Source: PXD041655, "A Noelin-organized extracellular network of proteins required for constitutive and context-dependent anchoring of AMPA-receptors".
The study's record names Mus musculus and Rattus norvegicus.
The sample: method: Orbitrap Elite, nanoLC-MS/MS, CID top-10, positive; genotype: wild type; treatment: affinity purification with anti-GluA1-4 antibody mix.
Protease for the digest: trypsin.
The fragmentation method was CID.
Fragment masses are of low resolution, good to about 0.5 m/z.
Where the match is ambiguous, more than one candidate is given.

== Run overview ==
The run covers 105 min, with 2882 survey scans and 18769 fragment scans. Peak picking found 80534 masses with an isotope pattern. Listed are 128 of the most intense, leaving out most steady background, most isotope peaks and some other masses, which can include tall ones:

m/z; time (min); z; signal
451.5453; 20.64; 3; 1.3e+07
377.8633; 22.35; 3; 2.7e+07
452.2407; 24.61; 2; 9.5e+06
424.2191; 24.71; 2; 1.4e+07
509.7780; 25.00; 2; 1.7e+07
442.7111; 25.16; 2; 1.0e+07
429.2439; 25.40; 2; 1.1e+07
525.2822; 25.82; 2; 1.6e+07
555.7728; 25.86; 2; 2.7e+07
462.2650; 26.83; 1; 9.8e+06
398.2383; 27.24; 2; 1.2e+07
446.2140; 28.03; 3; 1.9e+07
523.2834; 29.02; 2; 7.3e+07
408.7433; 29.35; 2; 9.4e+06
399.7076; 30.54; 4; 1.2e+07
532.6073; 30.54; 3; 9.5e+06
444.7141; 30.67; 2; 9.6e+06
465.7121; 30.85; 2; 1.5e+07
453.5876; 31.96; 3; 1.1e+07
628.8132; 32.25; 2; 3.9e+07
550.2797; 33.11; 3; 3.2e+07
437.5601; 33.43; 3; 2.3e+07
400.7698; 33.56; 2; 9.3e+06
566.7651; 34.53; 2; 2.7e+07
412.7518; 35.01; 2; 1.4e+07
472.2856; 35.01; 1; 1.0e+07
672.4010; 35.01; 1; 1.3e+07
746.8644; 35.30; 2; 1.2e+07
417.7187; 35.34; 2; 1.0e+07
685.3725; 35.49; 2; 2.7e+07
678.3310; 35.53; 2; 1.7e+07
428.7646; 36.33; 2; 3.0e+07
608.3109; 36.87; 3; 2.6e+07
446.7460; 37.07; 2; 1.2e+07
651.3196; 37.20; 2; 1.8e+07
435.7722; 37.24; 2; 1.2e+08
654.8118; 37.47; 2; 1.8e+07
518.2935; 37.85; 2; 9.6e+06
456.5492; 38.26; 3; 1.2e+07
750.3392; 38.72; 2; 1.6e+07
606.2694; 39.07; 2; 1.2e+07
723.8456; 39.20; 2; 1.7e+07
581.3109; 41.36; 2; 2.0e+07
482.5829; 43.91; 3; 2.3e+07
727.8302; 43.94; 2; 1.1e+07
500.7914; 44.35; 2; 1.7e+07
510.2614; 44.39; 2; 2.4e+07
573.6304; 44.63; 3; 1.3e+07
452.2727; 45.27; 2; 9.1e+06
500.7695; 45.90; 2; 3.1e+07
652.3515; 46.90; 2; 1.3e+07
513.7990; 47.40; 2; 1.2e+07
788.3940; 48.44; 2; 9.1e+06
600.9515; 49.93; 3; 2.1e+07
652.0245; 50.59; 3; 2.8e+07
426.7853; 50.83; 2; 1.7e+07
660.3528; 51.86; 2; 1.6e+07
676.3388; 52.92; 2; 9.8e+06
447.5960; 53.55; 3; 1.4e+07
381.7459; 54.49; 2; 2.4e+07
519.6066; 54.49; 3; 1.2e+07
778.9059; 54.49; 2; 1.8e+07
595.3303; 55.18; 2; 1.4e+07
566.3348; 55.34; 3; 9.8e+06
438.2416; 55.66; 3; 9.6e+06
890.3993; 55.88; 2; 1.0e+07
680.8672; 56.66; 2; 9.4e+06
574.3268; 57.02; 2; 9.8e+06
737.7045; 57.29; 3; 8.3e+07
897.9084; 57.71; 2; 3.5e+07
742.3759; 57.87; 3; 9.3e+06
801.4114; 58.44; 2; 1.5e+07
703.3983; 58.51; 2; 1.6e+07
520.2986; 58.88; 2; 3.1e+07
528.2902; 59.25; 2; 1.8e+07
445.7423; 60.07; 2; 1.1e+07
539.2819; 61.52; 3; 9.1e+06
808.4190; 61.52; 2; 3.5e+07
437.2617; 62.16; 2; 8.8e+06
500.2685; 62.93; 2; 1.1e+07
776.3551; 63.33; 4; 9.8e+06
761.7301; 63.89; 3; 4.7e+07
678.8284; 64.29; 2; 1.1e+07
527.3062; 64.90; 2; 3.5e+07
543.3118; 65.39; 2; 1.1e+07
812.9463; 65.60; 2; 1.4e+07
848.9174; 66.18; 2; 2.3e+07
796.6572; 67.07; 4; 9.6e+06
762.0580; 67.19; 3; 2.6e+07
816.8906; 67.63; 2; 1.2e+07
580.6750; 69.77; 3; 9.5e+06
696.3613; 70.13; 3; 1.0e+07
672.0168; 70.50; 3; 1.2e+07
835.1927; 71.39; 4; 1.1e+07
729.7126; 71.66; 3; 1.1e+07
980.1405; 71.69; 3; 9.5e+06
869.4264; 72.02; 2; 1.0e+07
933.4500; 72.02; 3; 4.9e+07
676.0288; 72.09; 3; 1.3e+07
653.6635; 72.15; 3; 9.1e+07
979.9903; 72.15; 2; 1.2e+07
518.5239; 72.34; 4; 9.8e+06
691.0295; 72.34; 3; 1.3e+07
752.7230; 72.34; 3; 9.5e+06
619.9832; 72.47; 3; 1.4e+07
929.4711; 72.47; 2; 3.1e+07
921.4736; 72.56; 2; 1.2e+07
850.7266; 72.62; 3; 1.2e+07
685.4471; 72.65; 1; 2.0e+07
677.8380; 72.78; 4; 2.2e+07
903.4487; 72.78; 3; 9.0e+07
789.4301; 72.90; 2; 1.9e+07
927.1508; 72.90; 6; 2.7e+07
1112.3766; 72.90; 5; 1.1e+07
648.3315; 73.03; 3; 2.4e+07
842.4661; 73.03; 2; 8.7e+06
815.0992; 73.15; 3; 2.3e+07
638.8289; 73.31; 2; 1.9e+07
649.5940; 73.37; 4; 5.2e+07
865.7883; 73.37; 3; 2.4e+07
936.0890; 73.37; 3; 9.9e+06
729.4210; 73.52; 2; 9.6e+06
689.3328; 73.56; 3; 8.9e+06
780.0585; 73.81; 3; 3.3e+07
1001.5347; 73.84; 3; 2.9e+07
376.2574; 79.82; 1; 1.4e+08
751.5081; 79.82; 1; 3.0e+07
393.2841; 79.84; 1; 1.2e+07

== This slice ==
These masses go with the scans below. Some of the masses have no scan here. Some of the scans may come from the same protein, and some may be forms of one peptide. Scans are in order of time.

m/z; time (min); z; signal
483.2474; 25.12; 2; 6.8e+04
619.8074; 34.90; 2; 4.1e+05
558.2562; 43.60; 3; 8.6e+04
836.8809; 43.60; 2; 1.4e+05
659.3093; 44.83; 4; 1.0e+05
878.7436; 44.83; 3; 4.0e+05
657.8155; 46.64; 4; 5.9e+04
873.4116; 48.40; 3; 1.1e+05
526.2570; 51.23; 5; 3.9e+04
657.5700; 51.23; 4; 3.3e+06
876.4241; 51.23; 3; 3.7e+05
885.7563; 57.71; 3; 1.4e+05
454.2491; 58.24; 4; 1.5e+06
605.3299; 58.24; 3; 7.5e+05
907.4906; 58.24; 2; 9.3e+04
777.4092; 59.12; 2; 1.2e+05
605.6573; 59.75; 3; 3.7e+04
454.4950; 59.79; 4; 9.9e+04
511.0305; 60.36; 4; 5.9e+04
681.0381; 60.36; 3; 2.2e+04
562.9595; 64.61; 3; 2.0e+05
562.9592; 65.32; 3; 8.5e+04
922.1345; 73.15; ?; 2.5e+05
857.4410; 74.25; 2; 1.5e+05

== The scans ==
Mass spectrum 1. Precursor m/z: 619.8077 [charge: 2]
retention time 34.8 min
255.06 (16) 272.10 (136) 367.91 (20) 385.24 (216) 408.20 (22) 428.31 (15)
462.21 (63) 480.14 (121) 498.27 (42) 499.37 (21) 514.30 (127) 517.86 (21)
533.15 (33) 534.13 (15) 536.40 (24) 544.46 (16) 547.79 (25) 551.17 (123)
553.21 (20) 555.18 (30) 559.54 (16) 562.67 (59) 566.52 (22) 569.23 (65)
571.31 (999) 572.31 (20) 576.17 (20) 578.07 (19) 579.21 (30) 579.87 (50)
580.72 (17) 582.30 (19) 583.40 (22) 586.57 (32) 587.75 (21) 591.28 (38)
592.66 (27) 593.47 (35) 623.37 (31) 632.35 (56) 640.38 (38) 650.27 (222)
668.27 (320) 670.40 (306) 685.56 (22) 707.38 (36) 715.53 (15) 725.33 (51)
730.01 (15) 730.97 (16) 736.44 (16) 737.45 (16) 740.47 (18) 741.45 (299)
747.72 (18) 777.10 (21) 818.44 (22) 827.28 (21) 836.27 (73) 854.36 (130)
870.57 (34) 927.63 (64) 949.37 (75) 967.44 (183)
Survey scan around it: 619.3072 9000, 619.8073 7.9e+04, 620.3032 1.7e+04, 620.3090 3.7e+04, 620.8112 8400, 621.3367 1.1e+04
Candidate sequences:
#1 NPEKAQDSPPR: 0.40
#2 other: 0.60
Protein: Peptidase inhibitor 16 (Pi16, Q9ET66), if the peptide is right
Matched peaks:
m/z 571.31: y5
m/z 668.27: b6
m/z 650.27: b6-H2O
m/z 967.44: b9
m/z 272.10: y2
m/z 514.30: y9++
m/z 949.37: b9-H2O
m/z 553.21: y5-H2O
m/z 572.31: y5 13C

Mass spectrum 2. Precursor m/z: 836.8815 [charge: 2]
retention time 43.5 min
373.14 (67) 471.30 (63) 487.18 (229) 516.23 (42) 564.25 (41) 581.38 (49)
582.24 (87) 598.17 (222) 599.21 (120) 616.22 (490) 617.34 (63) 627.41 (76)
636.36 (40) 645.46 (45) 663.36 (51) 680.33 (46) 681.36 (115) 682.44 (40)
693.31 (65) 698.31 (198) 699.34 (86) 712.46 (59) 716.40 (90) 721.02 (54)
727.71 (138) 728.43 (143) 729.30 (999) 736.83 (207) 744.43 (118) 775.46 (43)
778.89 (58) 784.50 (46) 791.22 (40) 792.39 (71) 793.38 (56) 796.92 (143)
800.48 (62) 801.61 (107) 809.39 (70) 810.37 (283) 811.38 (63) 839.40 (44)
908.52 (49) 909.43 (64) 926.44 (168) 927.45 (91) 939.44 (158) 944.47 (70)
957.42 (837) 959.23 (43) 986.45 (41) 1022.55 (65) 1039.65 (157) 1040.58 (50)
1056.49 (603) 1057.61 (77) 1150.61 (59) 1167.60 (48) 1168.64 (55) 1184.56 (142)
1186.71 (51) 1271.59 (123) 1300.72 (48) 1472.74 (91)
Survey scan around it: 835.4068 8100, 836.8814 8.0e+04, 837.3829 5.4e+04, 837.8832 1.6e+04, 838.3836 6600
Candidate sequences:
#1 SISNSQVEVLENC(+57.02)GH: 0.99
Protein: Monoacylglycerol lipase ABHD6 (Abhd6, Q8R2Y0)
Matched peaks:
m/z 729.30: y6
m/z 957.42: y8
m/z 1056.49: y9
m/z 616.22: y5
m/z 810.37: y7-H2O
m/z 487.18: y4
m/z 598.17: y5-H2O
m/z 736.83: y13++
m/z 698.31: b7-H2O
m/z 926.44: b9-H2O
m/z 939.44: y8-H2O
m/z 1039.65: b10-H2O
m/z 1184.56: y10
m/z 1271.59: y11
m/z 1472.74: y13
m/z 716.40: b7
m/z 1057.61: b10
m/z 944.47: b9
m/z 373.14: y3
m/z 693.31: y12++
m/z 471.30: b5-H2O
m/z 617.34: b6
m/z 1168.64: b11-H2O
m/z 1186.71: b11
m/z 1300.72: b12
m/z 1167.60: y10-NH3
m/z 636.36: y11++

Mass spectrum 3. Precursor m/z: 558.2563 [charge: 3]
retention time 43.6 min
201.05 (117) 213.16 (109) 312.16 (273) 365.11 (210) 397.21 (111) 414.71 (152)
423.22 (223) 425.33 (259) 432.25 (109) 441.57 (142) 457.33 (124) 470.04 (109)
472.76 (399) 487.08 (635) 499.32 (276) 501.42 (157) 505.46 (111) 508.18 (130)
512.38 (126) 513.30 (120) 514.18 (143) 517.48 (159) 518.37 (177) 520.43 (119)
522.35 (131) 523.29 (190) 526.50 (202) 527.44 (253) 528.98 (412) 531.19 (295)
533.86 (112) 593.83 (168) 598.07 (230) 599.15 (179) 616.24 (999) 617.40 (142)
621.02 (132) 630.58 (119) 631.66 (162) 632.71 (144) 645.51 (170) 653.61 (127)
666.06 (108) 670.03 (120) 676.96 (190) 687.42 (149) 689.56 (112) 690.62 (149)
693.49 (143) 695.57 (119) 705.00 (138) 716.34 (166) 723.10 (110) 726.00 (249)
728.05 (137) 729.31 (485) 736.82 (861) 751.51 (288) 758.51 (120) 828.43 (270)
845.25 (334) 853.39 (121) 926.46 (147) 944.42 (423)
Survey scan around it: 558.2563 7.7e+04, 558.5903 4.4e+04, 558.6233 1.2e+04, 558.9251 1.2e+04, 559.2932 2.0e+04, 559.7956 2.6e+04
The same neutral mass as scan 2, in a different charge state and at about the same time. Recurring here: that scan's b7, b9, y4, y5, y6, y12++ and y13++.
Candidate sequences:
#1 SISNSQVEVLENC(+57.02)GH: 0.99
Protein: Monoacylglycerol lipase ABHD6 (Abhd6, Q8R2Y0)
Matched peaks:
m/z 616.24: y5
m/z 736.82: y13++
m/z 487.08: y4
m/z 729.31: y6
m/z 944.42: b9
m/z 528.98: y9++
m/z 472.76: b9++
m/z 845.25: b8
m/z 828.43: y7
m/z 423.22: b8++
m/z 593.83: b11++
m/z 716.34: b7
m/z 693.49: y12++
m/z 201.05: b2
m/z 213.16: y2

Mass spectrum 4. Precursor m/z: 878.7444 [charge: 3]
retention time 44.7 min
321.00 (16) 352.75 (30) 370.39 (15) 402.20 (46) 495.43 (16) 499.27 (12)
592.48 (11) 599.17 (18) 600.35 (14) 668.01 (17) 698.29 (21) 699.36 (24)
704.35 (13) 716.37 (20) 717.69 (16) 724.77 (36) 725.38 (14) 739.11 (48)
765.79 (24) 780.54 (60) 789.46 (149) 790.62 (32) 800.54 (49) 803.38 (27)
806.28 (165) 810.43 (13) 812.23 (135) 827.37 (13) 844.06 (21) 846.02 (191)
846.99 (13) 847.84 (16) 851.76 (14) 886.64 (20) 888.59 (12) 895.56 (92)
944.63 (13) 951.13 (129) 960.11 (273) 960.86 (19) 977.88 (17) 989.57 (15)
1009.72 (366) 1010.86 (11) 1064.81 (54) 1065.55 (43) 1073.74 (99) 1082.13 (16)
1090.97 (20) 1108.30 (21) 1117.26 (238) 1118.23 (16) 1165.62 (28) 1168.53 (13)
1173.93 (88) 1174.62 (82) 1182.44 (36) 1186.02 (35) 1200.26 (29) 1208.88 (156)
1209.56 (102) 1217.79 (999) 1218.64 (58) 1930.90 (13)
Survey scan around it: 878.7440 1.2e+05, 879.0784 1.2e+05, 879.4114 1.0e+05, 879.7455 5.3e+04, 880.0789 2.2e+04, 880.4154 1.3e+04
Relative to scan 2, the neutral mass is about 961.46 Da heavier. Moved by the same mass, divided by the ion's charge: that scan's y11++ to 1117.26 (y19++ here), y12++ to 1173.93 (y20++ here), y13++ to 1217.79 (y21++ here).
Candidate sequences:
#1 SISNSQVEVLENC(+47.98)GHSVVM(+15.99)ERPR: 0.85
#2 other: 0.15
Protein: Monoacylglycerol lipase ABHD6 (Abhd6, Q8R2Y0)
Matched peaks:
m/z 1217.79: y21++
m/z 1009.72: y17++
m/z 960.11: y16++
m/z 1117.26: y19++
m/z 846.02: y14++
m/z 806.28: y21-H2O+++
m/z 1208.88: y21-H2O++ or y21-NH3++
m/z 789.46: y13++
m/z 812.23: y21+++
m/z 951.13: y16-H2O++
m/z 1073.74: y18++
m/z 895.56: y15++
m/z 1173.93: y20++
m/z 780.54: y13-H2O++
m/z 402.20: b4
m/z 1182.44: b21++
m/z 724.77: y12++
m/z 352.75: y5++
m/z 803.38: y6
m/z 699.36: b7-NH3
m/z 698.29: b7-H2O
m/z 1930.90: b18

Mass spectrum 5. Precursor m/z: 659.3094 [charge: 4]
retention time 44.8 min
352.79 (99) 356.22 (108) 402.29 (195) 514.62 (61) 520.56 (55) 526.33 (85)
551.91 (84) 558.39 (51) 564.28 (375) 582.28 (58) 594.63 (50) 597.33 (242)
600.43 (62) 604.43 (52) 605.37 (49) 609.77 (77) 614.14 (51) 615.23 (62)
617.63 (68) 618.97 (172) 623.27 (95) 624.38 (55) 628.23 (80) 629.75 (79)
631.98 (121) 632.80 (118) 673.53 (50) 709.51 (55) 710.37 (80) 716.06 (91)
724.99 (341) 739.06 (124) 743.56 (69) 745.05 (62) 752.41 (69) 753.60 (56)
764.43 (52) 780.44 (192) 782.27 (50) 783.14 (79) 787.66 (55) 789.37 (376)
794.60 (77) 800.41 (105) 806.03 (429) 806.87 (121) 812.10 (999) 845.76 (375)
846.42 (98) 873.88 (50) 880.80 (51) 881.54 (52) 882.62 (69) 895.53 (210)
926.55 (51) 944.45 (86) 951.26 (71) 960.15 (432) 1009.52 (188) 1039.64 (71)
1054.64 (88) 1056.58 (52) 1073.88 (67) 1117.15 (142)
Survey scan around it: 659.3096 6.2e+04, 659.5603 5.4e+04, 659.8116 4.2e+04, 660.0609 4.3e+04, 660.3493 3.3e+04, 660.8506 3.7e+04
The same neutral mass as scan 4, at another charge and at about the same time. Shared peaks include that scan's y5++, y12++, y13++, y15++, y16++, y17++, y19++ and y21+++.
Candidate sequences:
#1 SISNSQVEVLENC(+47.98)GHSVVM(+15.99)ERPR: 0.75
#2 other: 0.25
Protein: Monoacylglycerol lipase ABHD6 (Abhd6, Q8R2Y0), if the peptide is right
Matched peaks:
m/z 812.10: y21+++
m/z 960.15: y16++
m/z 789.37: y13++
m/z 845.76: y14++ or b8
m/z 564.28: y14+++ or y9++
m/z 724.99: y12++
m/z 895.53: y15++
m/z 402.29: b4
m/z 780.44: y13-H2O++
m/z 1009.52: y17++
m/z 1117.15: y19++
m/z 352.79: y5++
m/z 716.06: y12-H2O++ or y18+++
m/z 944.45: b9
m/z 600.43: b6-NH3
m/z 926.55: b9-H2O

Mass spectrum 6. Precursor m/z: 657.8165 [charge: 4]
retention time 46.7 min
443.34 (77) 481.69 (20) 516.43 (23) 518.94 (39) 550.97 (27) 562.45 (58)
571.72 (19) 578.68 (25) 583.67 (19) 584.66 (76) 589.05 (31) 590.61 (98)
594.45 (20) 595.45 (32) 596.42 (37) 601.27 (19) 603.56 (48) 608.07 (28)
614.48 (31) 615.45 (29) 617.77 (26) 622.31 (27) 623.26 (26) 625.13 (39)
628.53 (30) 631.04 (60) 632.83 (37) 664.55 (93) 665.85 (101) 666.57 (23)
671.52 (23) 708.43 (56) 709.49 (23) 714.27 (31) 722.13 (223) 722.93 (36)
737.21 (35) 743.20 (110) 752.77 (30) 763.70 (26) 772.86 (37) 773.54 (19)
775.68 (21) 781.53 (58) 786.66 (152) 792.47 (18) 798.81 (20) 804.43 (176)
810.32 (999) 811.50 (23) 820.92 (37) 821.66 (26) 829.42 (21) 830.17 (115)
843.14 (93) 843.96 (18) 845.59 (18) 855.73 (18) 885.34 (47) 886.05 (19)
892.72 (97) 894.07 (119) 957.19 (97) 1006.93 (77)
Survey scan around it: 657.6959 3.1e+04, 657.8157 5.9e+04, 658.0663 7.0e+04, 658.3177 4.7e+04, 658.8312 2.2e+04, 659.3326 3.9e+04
Compared with scan 4, this peptide measures about 5.97 Da lighter. Moved by the same mass, divided by the ion's charge: that scan's y12++ to 722.13, y14++ to 843.14, y15++ to 892.72, y16++ to 957.19, y21+++ to 810.32.
Candidate sequences:
#1 SISNSQVEVLEN(+0.98)C(+57.02)GHSVVMERPR: 0.80
#2 other: 0.20
Protein: Monoacylglycerol lipase ABHD6 (Abhd6, Q8R2Y0), if the peptide is right
Matched peaks:
m/z 810.32: y21+++
m/z 722.13: y12++
m/z 786.66: y13++ or b21+++
m/z 743.20: y19+++
m/z 892.72: y15++
m/z 957.19: y16++
m/z 843.14: y14++
m/z 664.55: y11++

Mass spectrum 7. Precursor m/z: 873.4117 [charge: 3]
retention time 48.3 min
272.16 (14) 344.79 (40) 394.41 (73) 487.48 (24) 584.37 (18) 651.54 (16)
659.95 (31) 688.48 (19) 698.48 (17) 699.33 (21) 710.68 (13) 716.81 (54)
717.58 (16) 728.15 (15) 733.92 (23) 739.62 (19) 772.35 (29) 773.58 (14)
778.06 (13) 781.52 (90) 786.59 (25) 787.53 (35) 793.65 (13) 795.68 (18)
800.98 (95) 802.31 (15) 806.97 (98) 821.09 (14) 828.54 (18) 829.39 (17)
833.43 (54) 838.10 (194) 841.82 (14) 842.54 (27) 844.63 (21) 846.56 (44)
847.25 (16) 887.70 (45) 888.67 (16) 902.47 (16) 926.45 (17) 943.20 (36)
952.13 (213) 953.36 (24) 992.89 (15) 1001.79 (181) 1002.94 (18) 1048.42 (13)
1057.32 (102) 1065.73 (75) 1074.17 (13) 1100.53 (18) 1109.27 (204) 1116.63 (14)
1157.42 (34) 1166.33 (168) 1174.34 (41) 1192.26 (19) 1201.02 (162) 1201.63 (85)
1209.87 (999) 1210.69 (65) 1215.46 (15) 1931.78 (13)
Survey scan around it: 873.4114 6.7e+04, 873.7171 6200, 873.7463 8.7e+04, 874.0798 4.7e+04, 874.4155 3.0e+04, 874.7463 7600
Relative to scan 4, the neutral mass is about 16.00 Da lighter. Shifted by that mass, divided by the ion's charge: scan 4's b21++ to 1174.34, y5++ to 344.79, y6 to 787.53, y12++ to 716.81, y13++ to 781.52.
Candidate sequences:
#1 SISNSQVEVLENC(+47.98)GHSVVMERPR: 0.85
#2 other: 0.15
Protein: Monoacylglycerol lipase ABHD6 (Abhd6, Q8R2Y0)
Matched peaks:
m/z 1209.87: y21++
m/z 952.13: y16++
m/z 1109.27: y19++
m/z 838.10: y14++
m/z 1001.79: y17++
m/z 1166.33: y20++
m/z 1201.02: y21-H2O++ or y21-NH3++
m/z 806.97: y21+++
m/z 800.98: y21-H2O+++
m/z 781.52: y13++
m/z 1065.73: y18++
m/z 394.41: y6++
m/z 716.81: y12++
m/z 887.70: y15++
m/z 1174.34: b21++
m/z 344.79: y5++
m/z 943.20: y16-H2O++
m/z 787.53: y6
m/z 659.95: y11++
m/z 487.48: y8++
m/z 844.63: y22+++
m/z 699.33: b7-NH3

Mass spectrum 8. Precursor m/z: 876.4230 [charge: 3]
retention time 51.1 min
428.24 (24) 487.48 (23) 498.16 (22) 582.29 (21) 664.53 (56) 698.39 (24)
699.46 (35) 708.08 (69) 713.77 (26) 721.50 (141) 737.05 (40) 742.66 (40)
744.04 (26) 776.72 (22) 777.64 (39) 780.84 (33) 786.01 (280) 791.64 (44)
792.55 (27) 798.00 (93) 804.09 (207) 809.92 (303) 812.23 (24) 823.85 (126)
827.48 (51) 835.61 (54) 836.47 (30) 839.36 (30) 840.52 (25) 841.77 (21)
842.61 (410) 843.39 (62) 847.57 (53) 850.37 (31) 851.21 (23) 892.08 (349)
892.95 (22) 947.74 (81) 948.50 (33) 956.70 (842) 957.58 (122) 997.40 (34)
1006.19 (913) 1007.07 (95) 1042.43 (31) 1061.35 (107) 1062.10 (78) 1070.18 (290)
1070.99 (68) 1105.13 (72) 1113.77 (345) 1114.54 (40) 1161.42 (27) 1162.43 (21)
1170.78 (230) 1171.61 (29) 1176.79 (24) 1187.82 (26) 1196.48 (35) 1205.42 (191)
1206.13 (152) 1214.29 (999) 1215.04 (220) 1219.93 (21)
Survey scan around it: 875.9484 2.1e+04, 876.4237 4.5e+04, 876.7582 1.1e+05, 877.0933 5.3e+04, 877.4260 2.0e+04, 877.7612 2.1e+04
Compared with scan 7, the neutral mass is about 9.03 Da heavier. Moved by the same mass, divided by the ion's charge: that scan's y11++ to 664.53, y12++ to 721.50, y13++ to 786.01, y14++ to 842.61, y15++ to 892.08.
Candidate sequences:
#1 SISNSQVEVLENC(+57.02)GHSVVMERPR: 0.99
Protein: Monoacylglycerol lipase ABHD6 (Abhd6, Q8R2Y0)
Matched peaks:
m/z 1214.29: y21++
m/z 1006.19: y17++
m/z 956.70: y16++
m/z 842.61: y14++
m/z 892.08: y15++
m/z 1113.77: y19++
m/z 809.92: y21+++
m/z 1070.18: y18++
m/z 786.01: y13++
m/z 1170.78: y20++
m/z 1205.42: y21-H2O++ or y21-NH3++
m/z 721.50: y12++
m/z 1061.35: y18-H2O++ or y18-NH3++
m/z 947.74: y16-H2O++
m/z 664.53: y11++
m/z 428.24: y3
m/z 698.39: b7-H2O

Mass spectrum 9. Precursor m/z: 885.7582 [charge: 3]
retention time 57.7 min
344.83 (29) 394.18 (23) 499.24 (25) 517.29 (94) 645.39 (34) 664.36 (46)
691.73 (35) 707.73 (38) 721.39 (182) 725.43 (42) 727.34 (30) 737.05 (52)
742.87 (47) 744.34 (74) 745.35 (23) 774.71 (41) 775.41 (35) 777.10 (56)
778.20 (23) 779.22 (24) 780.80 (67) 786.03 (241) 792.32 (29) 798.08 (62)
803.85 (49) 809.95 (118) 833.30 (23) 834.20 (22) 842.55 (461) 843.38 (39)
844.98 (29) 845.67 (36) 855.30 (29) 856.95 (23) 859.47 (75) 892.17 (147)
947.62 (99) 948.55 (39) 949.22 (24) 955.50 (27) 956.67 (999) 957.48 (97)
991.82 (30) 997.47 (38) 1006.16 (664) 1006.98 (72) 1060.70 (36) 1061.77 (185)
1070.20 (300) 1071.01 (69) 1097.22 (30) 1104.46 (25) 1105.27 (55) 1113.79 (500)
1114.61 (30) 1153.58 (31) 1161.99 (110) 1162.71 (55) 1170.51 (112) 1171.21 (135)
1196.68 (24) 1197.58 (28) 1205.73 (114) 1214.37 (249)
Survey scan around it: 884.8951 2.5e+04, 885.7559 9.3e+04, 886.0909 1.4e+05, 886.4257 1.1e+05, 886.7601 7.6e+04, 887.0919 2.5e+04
Against scan 8, the neutral mass is about 28.01 Da heavier. Shared peaks include scan 8's y14++, y15++, y16++, y17++, y18++, y19++, y20++ and y21+++.
Candidate sequences:
#1 (+27.99)-SISNSQVEVLENC(+57.02)GHSVVMERPR: 0.60
#2 S(+27.99)ISNSQVEVLENC(+57.02)GHSVVMERPR: 0.15
#3 SIS(+27.99)NSQVEVLENC(+57.02)GHSVVMERPR: 0.15
Protein: Monoacylglycerol lipase ABHD6 (Abhd6, Q8R2Y0)
Matched peaks for the leading candidate:
m/z 956.67: y16++
m/z 1006.16: y17++
m/z 1113.79: y19++
m/z 842.55: y14++
m/z 1070.20: y18++
m/z 1214.37: y21++ or b11
m/z 786.03: y13++
m/z 721.39: y12++
m/z 892.17: y15++
m/z 809.95: y21+++
m/z 1170.51: y20++
m/z 1161.99: y20-NH3++ or y20-H2O++
m/z 947.62: y16-H2O++
m/z 517.29: b5
m/z 744.34: b7
m/z 664.36: y11++
m/z 645.39: b6
m/z 727.34: b7-NH3
m/z 499.24: b5-H2O
m/z 745.35: b7 13C

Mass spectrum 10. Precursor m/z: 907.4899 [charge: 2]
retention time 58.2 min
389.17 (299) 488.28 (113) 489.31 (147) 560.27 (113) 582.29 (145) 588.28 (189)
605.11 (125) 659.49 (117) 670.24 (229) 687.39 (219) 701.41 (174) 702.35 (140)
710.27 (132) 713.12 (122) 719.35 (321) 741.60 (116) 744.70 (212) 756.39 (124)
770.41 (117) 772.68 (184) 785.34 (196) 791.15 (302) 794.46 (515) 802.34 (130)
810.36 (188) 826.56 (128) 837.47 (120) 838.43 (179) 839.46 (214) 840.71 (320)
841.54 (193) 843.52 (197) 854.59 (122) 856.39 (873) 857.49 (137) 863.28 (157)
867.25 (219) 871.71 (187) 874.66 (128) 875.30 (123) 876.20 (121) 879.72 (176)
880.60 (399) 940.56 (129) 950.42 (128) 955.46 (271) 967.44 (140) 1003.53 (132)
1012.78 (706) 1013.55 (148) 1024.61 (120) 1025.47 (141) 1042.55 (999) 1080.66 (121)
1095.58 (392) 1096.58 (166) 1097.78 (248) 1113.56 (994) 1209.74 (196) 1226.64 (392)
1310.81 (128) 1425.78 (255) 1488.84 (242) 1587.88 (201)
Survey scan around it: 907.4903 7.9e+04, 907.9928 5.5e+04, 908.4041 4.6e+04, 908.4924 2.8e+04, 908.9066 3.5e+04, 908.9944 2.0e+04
Candidate sequences:
#1 LIVDFLASVHNTDNKK: 0.99
Protein: Monoacylglycerol lipase ABHD6 (Abhd6, Q8R2Y0)
Matched peaks:
m/z 1042.55: y9
m/z 1113.56: y10
m/z 856.39: y7
m/z 794.46: y14++
m/z 1095.58: b10
m/z 1226.64: y11
m/z 719.35: y6
m/z 389.17: y3
m/z 955.46: y8
m/z 1425.78: b13
m/z 1488.84: y13
m/z 687.39: y12++
m/z 1587.88: y14
m/z 1209.74: b11
m/z 588.28: b5
m/z 838.43: y7-H2O
m/z 701.41: b6
m/z 1096.58: b10 13C
m/z 1025.47: y9-NH3
m/z 857.49: y7 13C
m/z 940.56: b9-H2O
m/z 1310.81: b12
m/z 770.41: b14++
m/z 560.27: a5

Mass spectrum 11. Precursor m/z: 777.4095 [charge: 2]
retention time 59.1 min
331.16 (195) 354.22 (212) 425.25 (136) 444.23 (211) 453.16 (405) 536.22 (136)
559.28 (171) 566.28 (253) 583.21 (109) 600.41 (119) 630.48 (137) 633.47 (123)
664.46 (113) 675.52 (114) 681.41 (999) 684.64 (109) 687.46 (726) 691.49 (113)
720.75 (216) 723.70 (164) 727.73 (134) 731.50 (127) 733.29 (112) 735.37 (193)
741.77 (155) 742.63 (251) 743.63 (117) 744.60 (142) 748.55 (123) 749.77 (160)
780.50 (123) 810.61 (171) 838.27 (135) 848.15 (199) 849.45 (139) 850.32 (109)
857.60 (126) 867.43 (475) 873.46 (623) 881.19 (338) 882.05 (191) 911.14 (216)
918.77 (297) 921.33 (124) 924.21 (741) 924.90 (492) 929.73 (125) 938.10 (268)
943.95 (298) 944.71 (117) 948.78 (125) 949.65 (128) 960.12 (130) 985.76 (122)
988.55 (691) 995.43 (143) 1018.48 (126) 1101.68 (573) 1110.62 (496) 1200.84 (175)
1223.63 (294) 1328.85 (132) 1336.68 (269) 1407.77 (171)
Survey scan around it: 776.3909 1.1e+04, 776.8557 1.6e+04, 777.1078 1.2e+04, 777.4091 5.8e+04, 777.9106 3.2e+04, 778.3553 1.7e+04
Candidate sequences:
#1 QD(-18.01)QVLDVSGADILAK: 0.75
#2 D(-18.01)QQVLDVSGADILAK: 0.10
#3 other: 0.15
Protein: Monoacylglycerol lipase ABHD6 (Abhd6, Q8R2Y0), if the peptide is right
Matched peaks for the leading candidate:
m/z 681.41: b6
m/z 924.21: b9
m/z 687.46: y7
m/z 988.55: y10
m/z 873.46: y9
m/z 1101.68: y11
m/z 1110.62: b11
m/z 867.43: b8
m/z 453.16: b4
m/z 1223.63: b12
m/z 1336.68: b13
m/z 566.28: b5
m/z 354.22: b3
m/z 444.23: y4
m/z 331.16: y3
m/z 1200.84: y12
m/z 559.28: y5
m/z 1407.77: b14
m/z 995.43: b10
m/z 849.45: b8-H2O
m/z 630.48: y6
m/z 425.25: a4
m/z 1328.85: y13
m/z 780.50: b7

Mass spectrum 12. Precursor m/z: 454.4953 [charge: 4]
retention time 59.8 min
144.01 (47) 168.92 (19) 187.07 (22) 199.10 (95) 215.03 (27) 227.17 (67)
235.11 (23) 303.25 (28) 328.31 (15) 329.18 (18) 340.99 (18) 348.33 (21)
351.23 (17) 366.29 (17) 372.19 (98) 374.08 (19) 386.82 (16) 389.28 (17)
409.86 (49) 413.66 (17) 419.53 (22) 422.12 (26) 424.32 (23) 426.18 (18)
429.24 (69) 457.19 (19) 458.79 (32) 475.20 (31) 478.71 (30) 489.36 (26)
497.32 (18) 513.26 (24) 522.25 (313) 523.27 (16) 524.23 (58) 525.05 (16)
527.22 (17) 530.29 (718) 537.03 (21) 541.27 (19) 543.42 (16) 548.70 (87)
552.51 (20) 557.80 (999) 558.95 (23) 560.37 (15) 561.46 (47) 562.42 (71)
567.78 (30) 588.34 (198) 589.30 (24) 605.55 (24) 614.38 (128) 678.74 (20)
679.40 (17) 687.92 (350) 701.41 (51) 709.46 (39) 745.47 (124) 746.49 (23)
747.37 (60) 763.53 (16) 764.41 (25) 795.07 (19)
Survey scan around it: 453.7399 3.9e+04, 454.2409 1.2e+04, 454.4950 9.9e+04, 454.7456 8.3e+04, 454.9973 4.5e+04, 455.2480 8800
Candidate sequences:
#1 LIVDFLASVHN(+0.98)TDNKK: 0.85
#2 LIVDFLASVHNTDN(+0.98)KK: 0.05
Protein: Monoacylglycerol lipase ABHD6 (Abhd6, Q8R2Y0)
Matched peaks for the leading candidate:
m/z 557.80: y10++
m/z 530.29: y14+++
m/z 687.92: y12++
m/z 522.25: y9++
m/z 588.34: b5
m/z 614.38: y11++
m/z 745.47: y13++
m/z 372.19: y3-NH3 or y10+++
m/z 199.10: a2
m/z 548.70: b10++ or y10-H2O++
m/z 227.17: b2
m/z 701.41: b6
m/z 478.71: y8++
m/z 589.30: b5 13C

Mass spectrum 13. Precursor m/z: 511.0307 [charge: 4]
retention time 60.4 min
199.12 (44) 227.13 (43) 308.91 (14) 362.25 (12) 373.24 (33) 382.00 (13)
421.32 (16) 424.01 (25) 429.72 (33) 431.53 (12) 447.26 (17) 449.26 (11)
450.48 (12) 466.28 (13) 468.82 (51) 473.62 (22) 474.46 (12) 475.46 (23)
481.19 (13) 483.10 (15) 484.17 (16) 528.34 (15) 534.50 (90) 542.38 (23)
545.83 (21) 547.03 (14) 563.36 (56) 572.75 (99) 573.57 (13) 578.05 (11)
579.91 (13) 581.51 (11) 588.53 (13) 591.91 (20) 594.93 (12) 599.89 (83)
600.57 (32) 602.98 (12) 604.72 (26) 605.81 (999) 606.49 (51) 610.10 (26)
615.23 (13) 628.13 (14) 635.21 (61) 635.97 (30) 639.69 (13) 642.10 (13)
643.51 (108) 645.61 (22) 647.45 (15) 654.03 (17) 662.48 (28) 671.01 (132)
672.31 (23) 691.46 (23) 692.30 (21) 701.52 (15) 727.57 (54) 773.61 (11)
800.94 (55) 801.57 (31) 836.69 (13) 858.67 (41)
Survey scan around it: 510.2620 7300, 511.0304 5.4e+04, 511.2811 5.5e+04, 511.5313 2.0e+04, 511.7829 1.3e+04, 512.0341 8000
Compared with scan 12, the neutral mass is about 226.14 Da heavier. Shared peaks include scan 12's b2. Moved by the same mass, divided by the ion's charge: scan 12's y8++ to 591.91 (y10++ here), y10++ to 671.01 (y12++ here), y11++ to 727.57 (y13++ here), y12++ to 800.94 (y14++ here), y13++ to 858.67 (y15++ here).
Candidate sequences:
#1 LIVDFLASVHNTDNKKLN: 0.99
Protein: Monoacylglycerol lipase ABHD6 (Abhd6, Q8R2Y0)
Matched peaks:
m/z 605.81: b11++ or y16+++
m/z 671.01: y12++
m/z 643.51: y17+++
m/z 572.75: y15+++
m/z 534.50: y14+++
m/z 800.94: y14++
m/z 727.57: y13++
m/z 199.12: a2
m/z 227.13: b2
m/z 858.67: y15++
m/z 542.38: y9++
m/z 591.91: y10++

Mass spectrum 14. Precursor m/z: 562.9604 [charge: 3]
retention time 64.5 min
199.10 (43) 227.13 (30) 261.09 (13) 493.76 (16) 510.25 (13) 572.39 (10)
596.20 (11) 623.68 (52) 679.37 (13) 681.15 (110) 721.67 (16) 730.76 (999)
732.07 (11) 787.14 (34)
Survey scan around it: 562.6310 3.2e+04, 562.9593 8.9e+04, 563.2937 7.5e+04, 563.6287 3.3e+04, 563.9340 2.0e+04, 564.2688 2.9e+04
Compared with scan 12, this peptide measures about 128.09 Da lighter. Shared peaks include scan 12's b2. Moved by the same mass, divided by the ion's charge: scan 12's y12++ to 623.68 (y11++ here), y13++ to 681.15 (y12++ here).
Candidate sequences:
#1 LIVDFLASVHN(+0.98)TDNK: 0.65
#2 LIVDFLASVHNTDN(+0.98)K: 0.15
#3 other: 0.20
Protein: Monoacylglycerol lipase ABHD6 (Abhd6, Q8R2Y0), if the peptide is right
Matched peaks for the leading candidate:
m/z 730.76: y13++
m/z 681.15: y12++
m/z 623.68: y11++
m/z 199.10: a2
m/z 227.13: b2

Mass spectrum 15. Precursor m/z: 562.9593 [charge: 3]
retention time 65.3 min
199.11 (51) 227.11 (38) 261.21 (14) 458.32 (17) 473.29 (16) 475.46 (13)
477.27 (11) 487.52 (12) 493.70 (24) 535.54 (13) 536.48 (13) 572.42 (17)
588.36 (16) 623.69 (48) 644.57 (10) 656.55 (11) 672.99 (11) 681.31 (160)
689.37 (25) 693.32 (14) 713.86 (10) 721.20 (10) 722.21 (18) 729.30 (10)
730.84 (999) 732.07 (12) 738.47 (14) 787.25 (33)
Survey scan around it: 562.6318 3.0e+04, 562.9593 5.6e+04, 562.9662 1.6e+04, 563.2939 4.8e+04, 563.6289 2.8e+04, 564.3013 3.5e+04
Compared with scan 12, this peptide measures about 128.10 Da lighter. Shared peaks include that scan's b2. Moved by the same mass, divided by the ion's charge: that scan's y10++ to 493.70 (y9++ here), y12++ to 623.69 (y11++ here), y13++ to 681.31 (y12++ here).
Candidate sequences:
#1 LIVDFLASVHN(+0.98)TDNK: 0.95
Protein: Monoacylglycerol lipase ABHD6 (Abhd6, Q8R2Y0)
Matched peaks:
m/z 730.84: y13++
m/z 681.31: y12++
m/z 199.11: a2
m/z 623.69: y11++
m/z 227.11: b2
m/z 787.25: y14++
m/z 493.70: y9++

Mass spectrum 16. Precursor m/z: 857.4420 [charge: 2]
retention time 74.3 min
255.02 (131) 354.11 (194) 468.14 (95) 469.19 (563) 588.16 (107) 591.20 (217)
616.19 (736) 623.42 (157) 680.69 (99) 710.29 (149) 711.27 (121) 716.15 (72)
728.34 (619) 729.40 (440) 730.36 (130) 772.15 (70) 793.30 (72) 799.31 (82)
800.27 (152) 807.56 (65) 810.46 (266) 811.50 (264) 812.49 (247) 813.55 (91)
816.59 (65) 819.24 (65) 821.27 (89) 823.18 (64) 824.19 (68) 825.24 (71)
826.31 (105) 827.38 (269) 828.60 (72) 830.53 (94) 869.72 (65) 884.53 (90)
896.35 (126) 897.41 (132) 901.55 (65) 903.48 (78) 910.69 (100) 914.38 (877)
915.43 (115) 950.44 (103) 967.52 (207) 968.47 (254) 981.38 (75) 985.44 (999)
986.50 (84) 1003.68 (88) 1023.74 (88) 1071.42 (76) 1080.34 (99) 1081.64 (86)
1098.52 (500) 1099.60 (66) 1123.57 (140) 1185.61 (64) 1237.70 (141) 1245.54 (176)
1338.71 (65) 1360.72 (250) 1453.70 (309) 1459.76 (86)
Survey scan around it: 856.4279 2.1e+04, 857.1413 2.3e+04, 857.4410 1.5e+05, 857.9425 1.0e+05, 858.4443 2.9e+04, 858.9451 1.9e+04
Candidate sequences:
#1 (+27.99)-LIVDFLASVHNTDNK: 0.90
Protein: Monoacylglycerol lipase ABHD6 (Abhd6, Q8R2Y0)
Matched peaks:
m/z 985.44: y9
m/z 914.38: y8
m/z 616.19: b5
m/z 728.34: y6
m/z 469.19: b4
m/z 1098.52: y10
m/z 1453.70: b13
m/z 827.38: y7
m/z 968.47: b9-H2O
m/z 1360.72: y12
m/z 591.20: y5
m/z 354.11: b3
m/z 1245.54: y11
m/z 623.42: y11++
m/z 800.27: b7
m/z 710.29: y6-H2O
m/z 1237.70: b11
m/z 1123.57: b10
m/z 897.41: y8-NH3
m/z 255.02: b2
m/z 896.35: y8-H2O
m/z 915.43: y8 13C
m/z 680.69: y12++
m/z 1459.76: y13
m/z 1099.60: y10 13C
m/z 1338.71: b12

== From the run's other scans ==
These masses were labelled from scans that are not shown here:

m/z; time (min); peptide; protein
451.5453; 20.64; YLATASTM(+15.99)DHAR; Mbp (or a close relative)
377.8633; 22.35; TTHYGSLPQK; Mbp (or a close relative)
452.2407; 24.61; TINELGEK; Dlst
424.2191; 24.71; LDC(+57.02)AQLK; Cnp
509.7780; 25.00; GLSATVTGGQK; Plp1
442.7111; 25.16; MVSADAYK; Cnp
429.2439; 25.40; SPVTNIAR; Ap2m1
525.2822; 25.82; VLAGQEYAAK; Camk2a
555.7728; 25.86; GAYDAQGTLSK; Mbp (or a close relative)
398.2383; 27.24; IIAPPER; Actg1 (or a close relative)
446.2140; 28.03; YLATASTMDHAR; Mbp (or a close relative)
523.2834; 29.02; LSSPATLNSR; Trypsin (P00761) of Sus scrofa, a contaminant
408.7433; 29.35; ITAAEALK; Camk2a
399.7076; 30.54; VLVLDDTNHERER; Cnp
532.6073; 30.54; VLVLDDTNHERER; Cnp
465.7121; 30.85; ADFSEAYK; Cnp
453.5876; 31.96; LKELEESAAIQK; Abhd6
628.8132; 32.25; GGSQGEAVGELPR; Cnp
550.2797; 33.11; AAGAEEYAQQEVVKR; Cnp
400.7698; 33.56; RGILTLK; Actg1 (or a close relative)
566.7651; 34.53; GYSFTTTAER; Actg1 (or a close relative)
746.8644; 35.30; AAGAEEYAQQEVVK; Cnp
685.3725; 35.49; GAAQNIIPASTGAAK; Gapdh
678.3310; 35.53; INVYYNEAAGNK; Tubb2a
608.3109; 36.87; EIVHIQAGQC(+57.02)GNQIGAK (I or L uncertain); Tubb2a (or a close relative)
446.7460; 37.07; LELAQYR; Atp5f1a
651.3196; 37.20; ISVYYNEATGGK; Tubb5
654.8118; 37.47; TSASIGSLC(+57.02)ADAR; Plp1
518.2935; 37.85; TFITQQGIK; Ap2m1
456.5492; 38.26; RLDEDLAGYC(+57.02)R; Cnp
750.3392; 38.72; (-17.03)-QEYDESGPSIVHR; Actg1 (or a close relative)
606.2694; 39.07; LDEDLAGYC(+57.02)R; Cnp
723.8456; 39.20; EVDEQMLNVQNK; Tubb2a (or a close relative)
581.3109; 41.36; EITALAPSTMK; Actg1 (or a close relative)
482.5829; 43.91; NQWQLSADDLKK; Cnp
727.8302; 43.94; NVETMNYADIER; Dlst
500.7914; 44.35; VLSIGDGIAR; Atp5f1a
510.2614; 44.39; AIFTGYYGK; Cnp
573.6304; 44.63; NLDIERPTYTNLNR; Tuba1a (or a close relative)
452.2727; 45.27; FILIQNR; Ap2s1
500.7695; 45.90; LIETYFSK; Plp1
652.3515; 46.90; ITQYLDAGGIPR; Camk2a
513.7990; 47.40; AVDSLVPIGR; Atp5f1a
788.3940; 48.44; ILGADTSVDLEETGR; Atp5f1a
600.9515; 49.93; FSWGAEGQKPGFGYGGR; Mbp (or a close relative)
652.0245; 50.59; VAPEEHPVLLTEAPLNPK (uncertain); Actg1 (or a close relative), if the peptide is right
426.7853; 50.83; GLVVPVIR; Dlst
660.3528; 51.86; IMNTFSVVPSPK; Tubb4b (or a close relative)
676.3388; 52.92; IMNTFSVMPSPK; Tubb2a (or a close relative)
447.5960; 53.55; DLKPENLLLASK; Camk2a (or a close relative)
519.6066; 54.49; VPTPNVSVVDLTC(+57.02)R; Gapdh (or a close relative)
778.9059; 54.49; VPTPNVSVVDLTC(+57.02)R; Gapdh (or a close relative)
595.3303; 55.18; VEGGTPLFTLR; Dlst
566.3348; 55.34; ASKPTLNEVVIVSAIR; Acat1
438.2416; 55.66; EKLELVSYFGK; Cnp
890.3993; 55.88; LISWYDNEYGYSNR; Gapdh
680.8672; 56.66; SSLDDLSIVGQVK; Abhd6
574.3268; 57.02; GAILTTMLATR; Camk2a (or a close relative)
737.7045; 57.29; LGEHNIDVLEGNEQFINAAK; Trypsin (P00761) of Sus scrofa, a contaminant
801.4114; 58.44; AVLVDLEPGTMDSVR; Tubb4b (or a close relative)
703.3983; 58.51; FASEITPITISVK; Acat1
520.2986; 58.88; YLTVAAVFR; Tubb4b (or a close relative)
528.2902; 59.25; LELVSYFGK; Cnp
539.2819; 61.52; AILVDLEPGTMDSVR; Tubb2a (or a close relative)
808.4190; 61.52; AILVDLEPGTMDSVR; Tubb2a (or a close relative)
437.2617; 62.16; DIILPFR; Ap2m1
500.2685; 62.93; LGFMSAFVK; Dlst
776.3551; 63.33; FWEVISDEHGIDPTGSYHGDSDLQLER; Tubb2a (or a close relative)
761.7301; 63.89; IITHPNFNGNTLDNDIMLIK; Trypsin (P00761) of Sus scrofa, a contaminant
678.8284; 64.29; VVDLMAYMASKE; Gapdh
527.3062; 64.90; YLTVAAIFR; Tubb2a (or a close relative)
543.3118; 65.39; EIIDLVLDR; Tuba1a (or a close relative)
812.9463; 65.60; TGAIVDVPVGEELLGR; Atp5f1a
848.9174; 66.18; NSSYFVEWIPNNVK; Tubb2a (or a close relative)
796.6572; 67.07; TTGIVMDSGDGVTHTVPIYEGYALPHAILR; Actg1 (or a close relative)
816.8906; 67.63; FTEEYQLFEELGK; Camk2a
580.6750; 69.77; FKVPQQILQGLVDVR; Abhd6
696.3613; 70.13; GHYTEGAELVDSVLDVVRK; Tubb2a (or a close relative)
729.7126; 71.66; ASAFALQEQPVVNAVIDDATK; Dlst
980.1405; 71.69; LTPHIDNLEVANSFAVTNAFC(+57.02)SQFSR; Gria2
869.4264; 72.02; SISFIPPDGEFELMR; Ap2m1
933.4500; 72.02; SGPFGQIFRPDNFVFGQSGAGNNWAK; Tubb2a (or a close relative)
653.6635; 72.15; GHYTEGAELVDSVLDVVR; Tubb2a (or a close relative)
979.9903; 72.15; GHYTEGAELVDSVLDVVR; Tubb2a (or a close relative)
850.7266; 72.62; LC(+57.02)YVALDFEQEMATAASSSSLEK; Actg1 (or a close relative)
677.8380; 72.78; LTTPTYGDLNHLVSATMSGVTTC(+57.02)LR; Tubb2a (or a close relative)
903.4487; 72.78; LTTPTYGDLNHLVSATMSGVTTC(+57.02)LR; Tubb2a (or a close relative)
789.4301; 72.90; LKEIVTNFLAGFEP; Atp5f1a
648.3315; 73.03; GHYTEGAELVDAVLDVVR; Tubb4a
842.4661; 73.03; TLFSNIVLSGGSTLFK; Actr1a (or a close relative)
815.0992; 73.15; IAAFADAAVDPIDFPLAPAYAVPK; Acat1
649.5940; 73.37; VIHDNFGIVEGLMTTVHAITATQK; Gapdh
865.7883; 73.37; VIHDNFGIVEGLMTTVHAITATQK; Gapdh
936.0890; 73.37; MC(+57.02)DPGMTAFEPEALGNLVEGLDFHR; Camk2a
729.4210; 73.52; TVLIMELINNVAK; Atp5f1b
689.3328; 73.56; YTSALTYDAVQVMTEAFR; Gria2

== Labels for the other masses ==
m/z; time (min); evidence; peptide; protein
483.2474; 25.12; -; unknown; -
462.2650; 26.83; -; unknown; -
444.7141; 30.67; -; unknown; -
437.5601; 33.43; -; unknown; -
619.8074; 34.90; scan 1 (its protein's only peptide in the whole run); NPEKAQDSPPR (only a guess); Pi16, if the peptide is right (rests on one peptide)
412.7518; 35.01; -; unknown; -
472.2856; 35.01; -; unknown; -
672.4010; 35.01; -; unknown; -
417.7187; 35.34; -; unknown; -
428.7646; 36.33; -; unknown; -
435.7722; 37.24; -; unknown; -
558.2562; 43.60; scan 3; SISNSQVEVLENC(+57.02)GH; Abhd6
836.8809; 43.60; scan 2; SISNSQVEVLENC(+57.02)GH; Abhd6
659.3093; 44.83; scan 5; SISNSQVEVLENC(+47.98)GHSVVM(+15.99)ERPR (uncertain); Abhd6, if the peptide is right
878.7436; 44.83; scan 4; SISNSQVEVLENC(+47.98)GHSVVM(+15.99)ERPR; Abhd6
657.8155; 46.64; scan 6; SISNSQVEVLEN(+0.98)C(+57.02)GHSVVMERPR (uncertain); Abhd6, if the peptide is right
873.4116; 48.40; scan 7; SISNSQVEVLENC(+47.98)GHSVVMERPR; Abhd6
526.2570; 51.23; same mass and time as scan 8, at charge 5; SISNSQVEVLENC(+57.02)GHSVVMERPR; Abhd6
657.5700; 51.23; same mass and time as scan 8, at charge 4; SISNSQVEVLENC(+57.02)GHSVVMERPR; Abhd6
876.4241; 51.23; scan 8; SISNSQVEVLENC(+57.02)GHSVVMERPR; Abhd6
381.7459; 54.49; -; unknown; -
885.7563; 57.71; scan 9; (+27.99)-SISNSQVEVLENC(+57.02)GHSVVMERPR (site uncertain); Abhd6
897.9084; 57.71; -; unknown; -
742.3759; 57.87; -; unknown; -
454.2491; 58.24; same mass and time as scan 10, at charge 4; LIVDFLASVHNTDNKK; Abhd6
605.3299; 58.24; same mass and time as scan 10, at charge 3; LIVDFLASVHNTDNKK; Abhd6
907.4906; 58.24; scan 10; LIVDFLASVHNTDNKK; Abhd6
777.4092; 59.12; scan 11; QD(-18.01)QVLDVSGADILAK (uncertain); Abhd6, if the peptide is right
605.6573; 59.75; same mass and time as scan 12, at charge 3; LIVDFLASVHN(+0.98)TDNKK (site uncertain); Abhd6
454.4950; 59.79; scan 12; LIVDFLASVHN(+0.98)TDNKK (site uncertain); Abhd6
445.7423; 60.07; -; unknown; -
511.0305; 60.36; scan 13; LIVDFLASVHNTDNKKLN; Abhd6
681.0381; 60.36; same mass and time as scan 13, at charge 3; LIVDFLASVHNTDNKKLN; Abhd6
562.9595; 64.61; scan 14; LIVDFLASVHN(+0.98)TDNK (uncertain); Abhd6, if the peptide is right
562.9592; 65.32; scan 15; LIVDFLASVHN(+0.98)TDNK; Abhd6
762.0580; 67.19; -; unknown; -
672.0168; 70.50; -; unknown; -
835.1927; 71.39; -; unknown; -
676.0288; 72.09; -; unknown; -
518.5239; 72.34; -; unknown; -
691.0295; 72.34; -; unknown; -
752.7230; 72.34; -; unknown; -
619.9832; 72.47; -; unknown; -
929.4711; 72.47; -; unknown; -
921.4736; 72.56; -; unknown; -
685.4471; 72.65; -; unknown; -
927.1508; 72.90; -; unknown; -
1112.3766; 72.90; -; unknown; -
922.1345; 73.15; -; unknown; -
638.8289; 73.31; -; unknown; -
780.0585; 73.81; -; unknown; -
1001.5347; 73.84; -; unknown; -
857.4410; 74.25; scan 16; (+27.99)-LIVDFLASVHNTDNK; Abhd6
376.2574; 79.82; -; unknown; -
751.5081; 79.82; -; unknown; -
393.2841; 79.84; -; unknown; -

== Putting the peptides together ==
- Scans 2, 3, 4, 7, 8, 9, 10, 12, 13, 15 and 16: 5 peptides of Monoacylglycerol lipase ABHD6 (Abhd6, Q8R2Y0). These scans cover residues 292-314 and 319-336 of its 336 residues. Scans 5, 6, 11 and 14 may belong here too.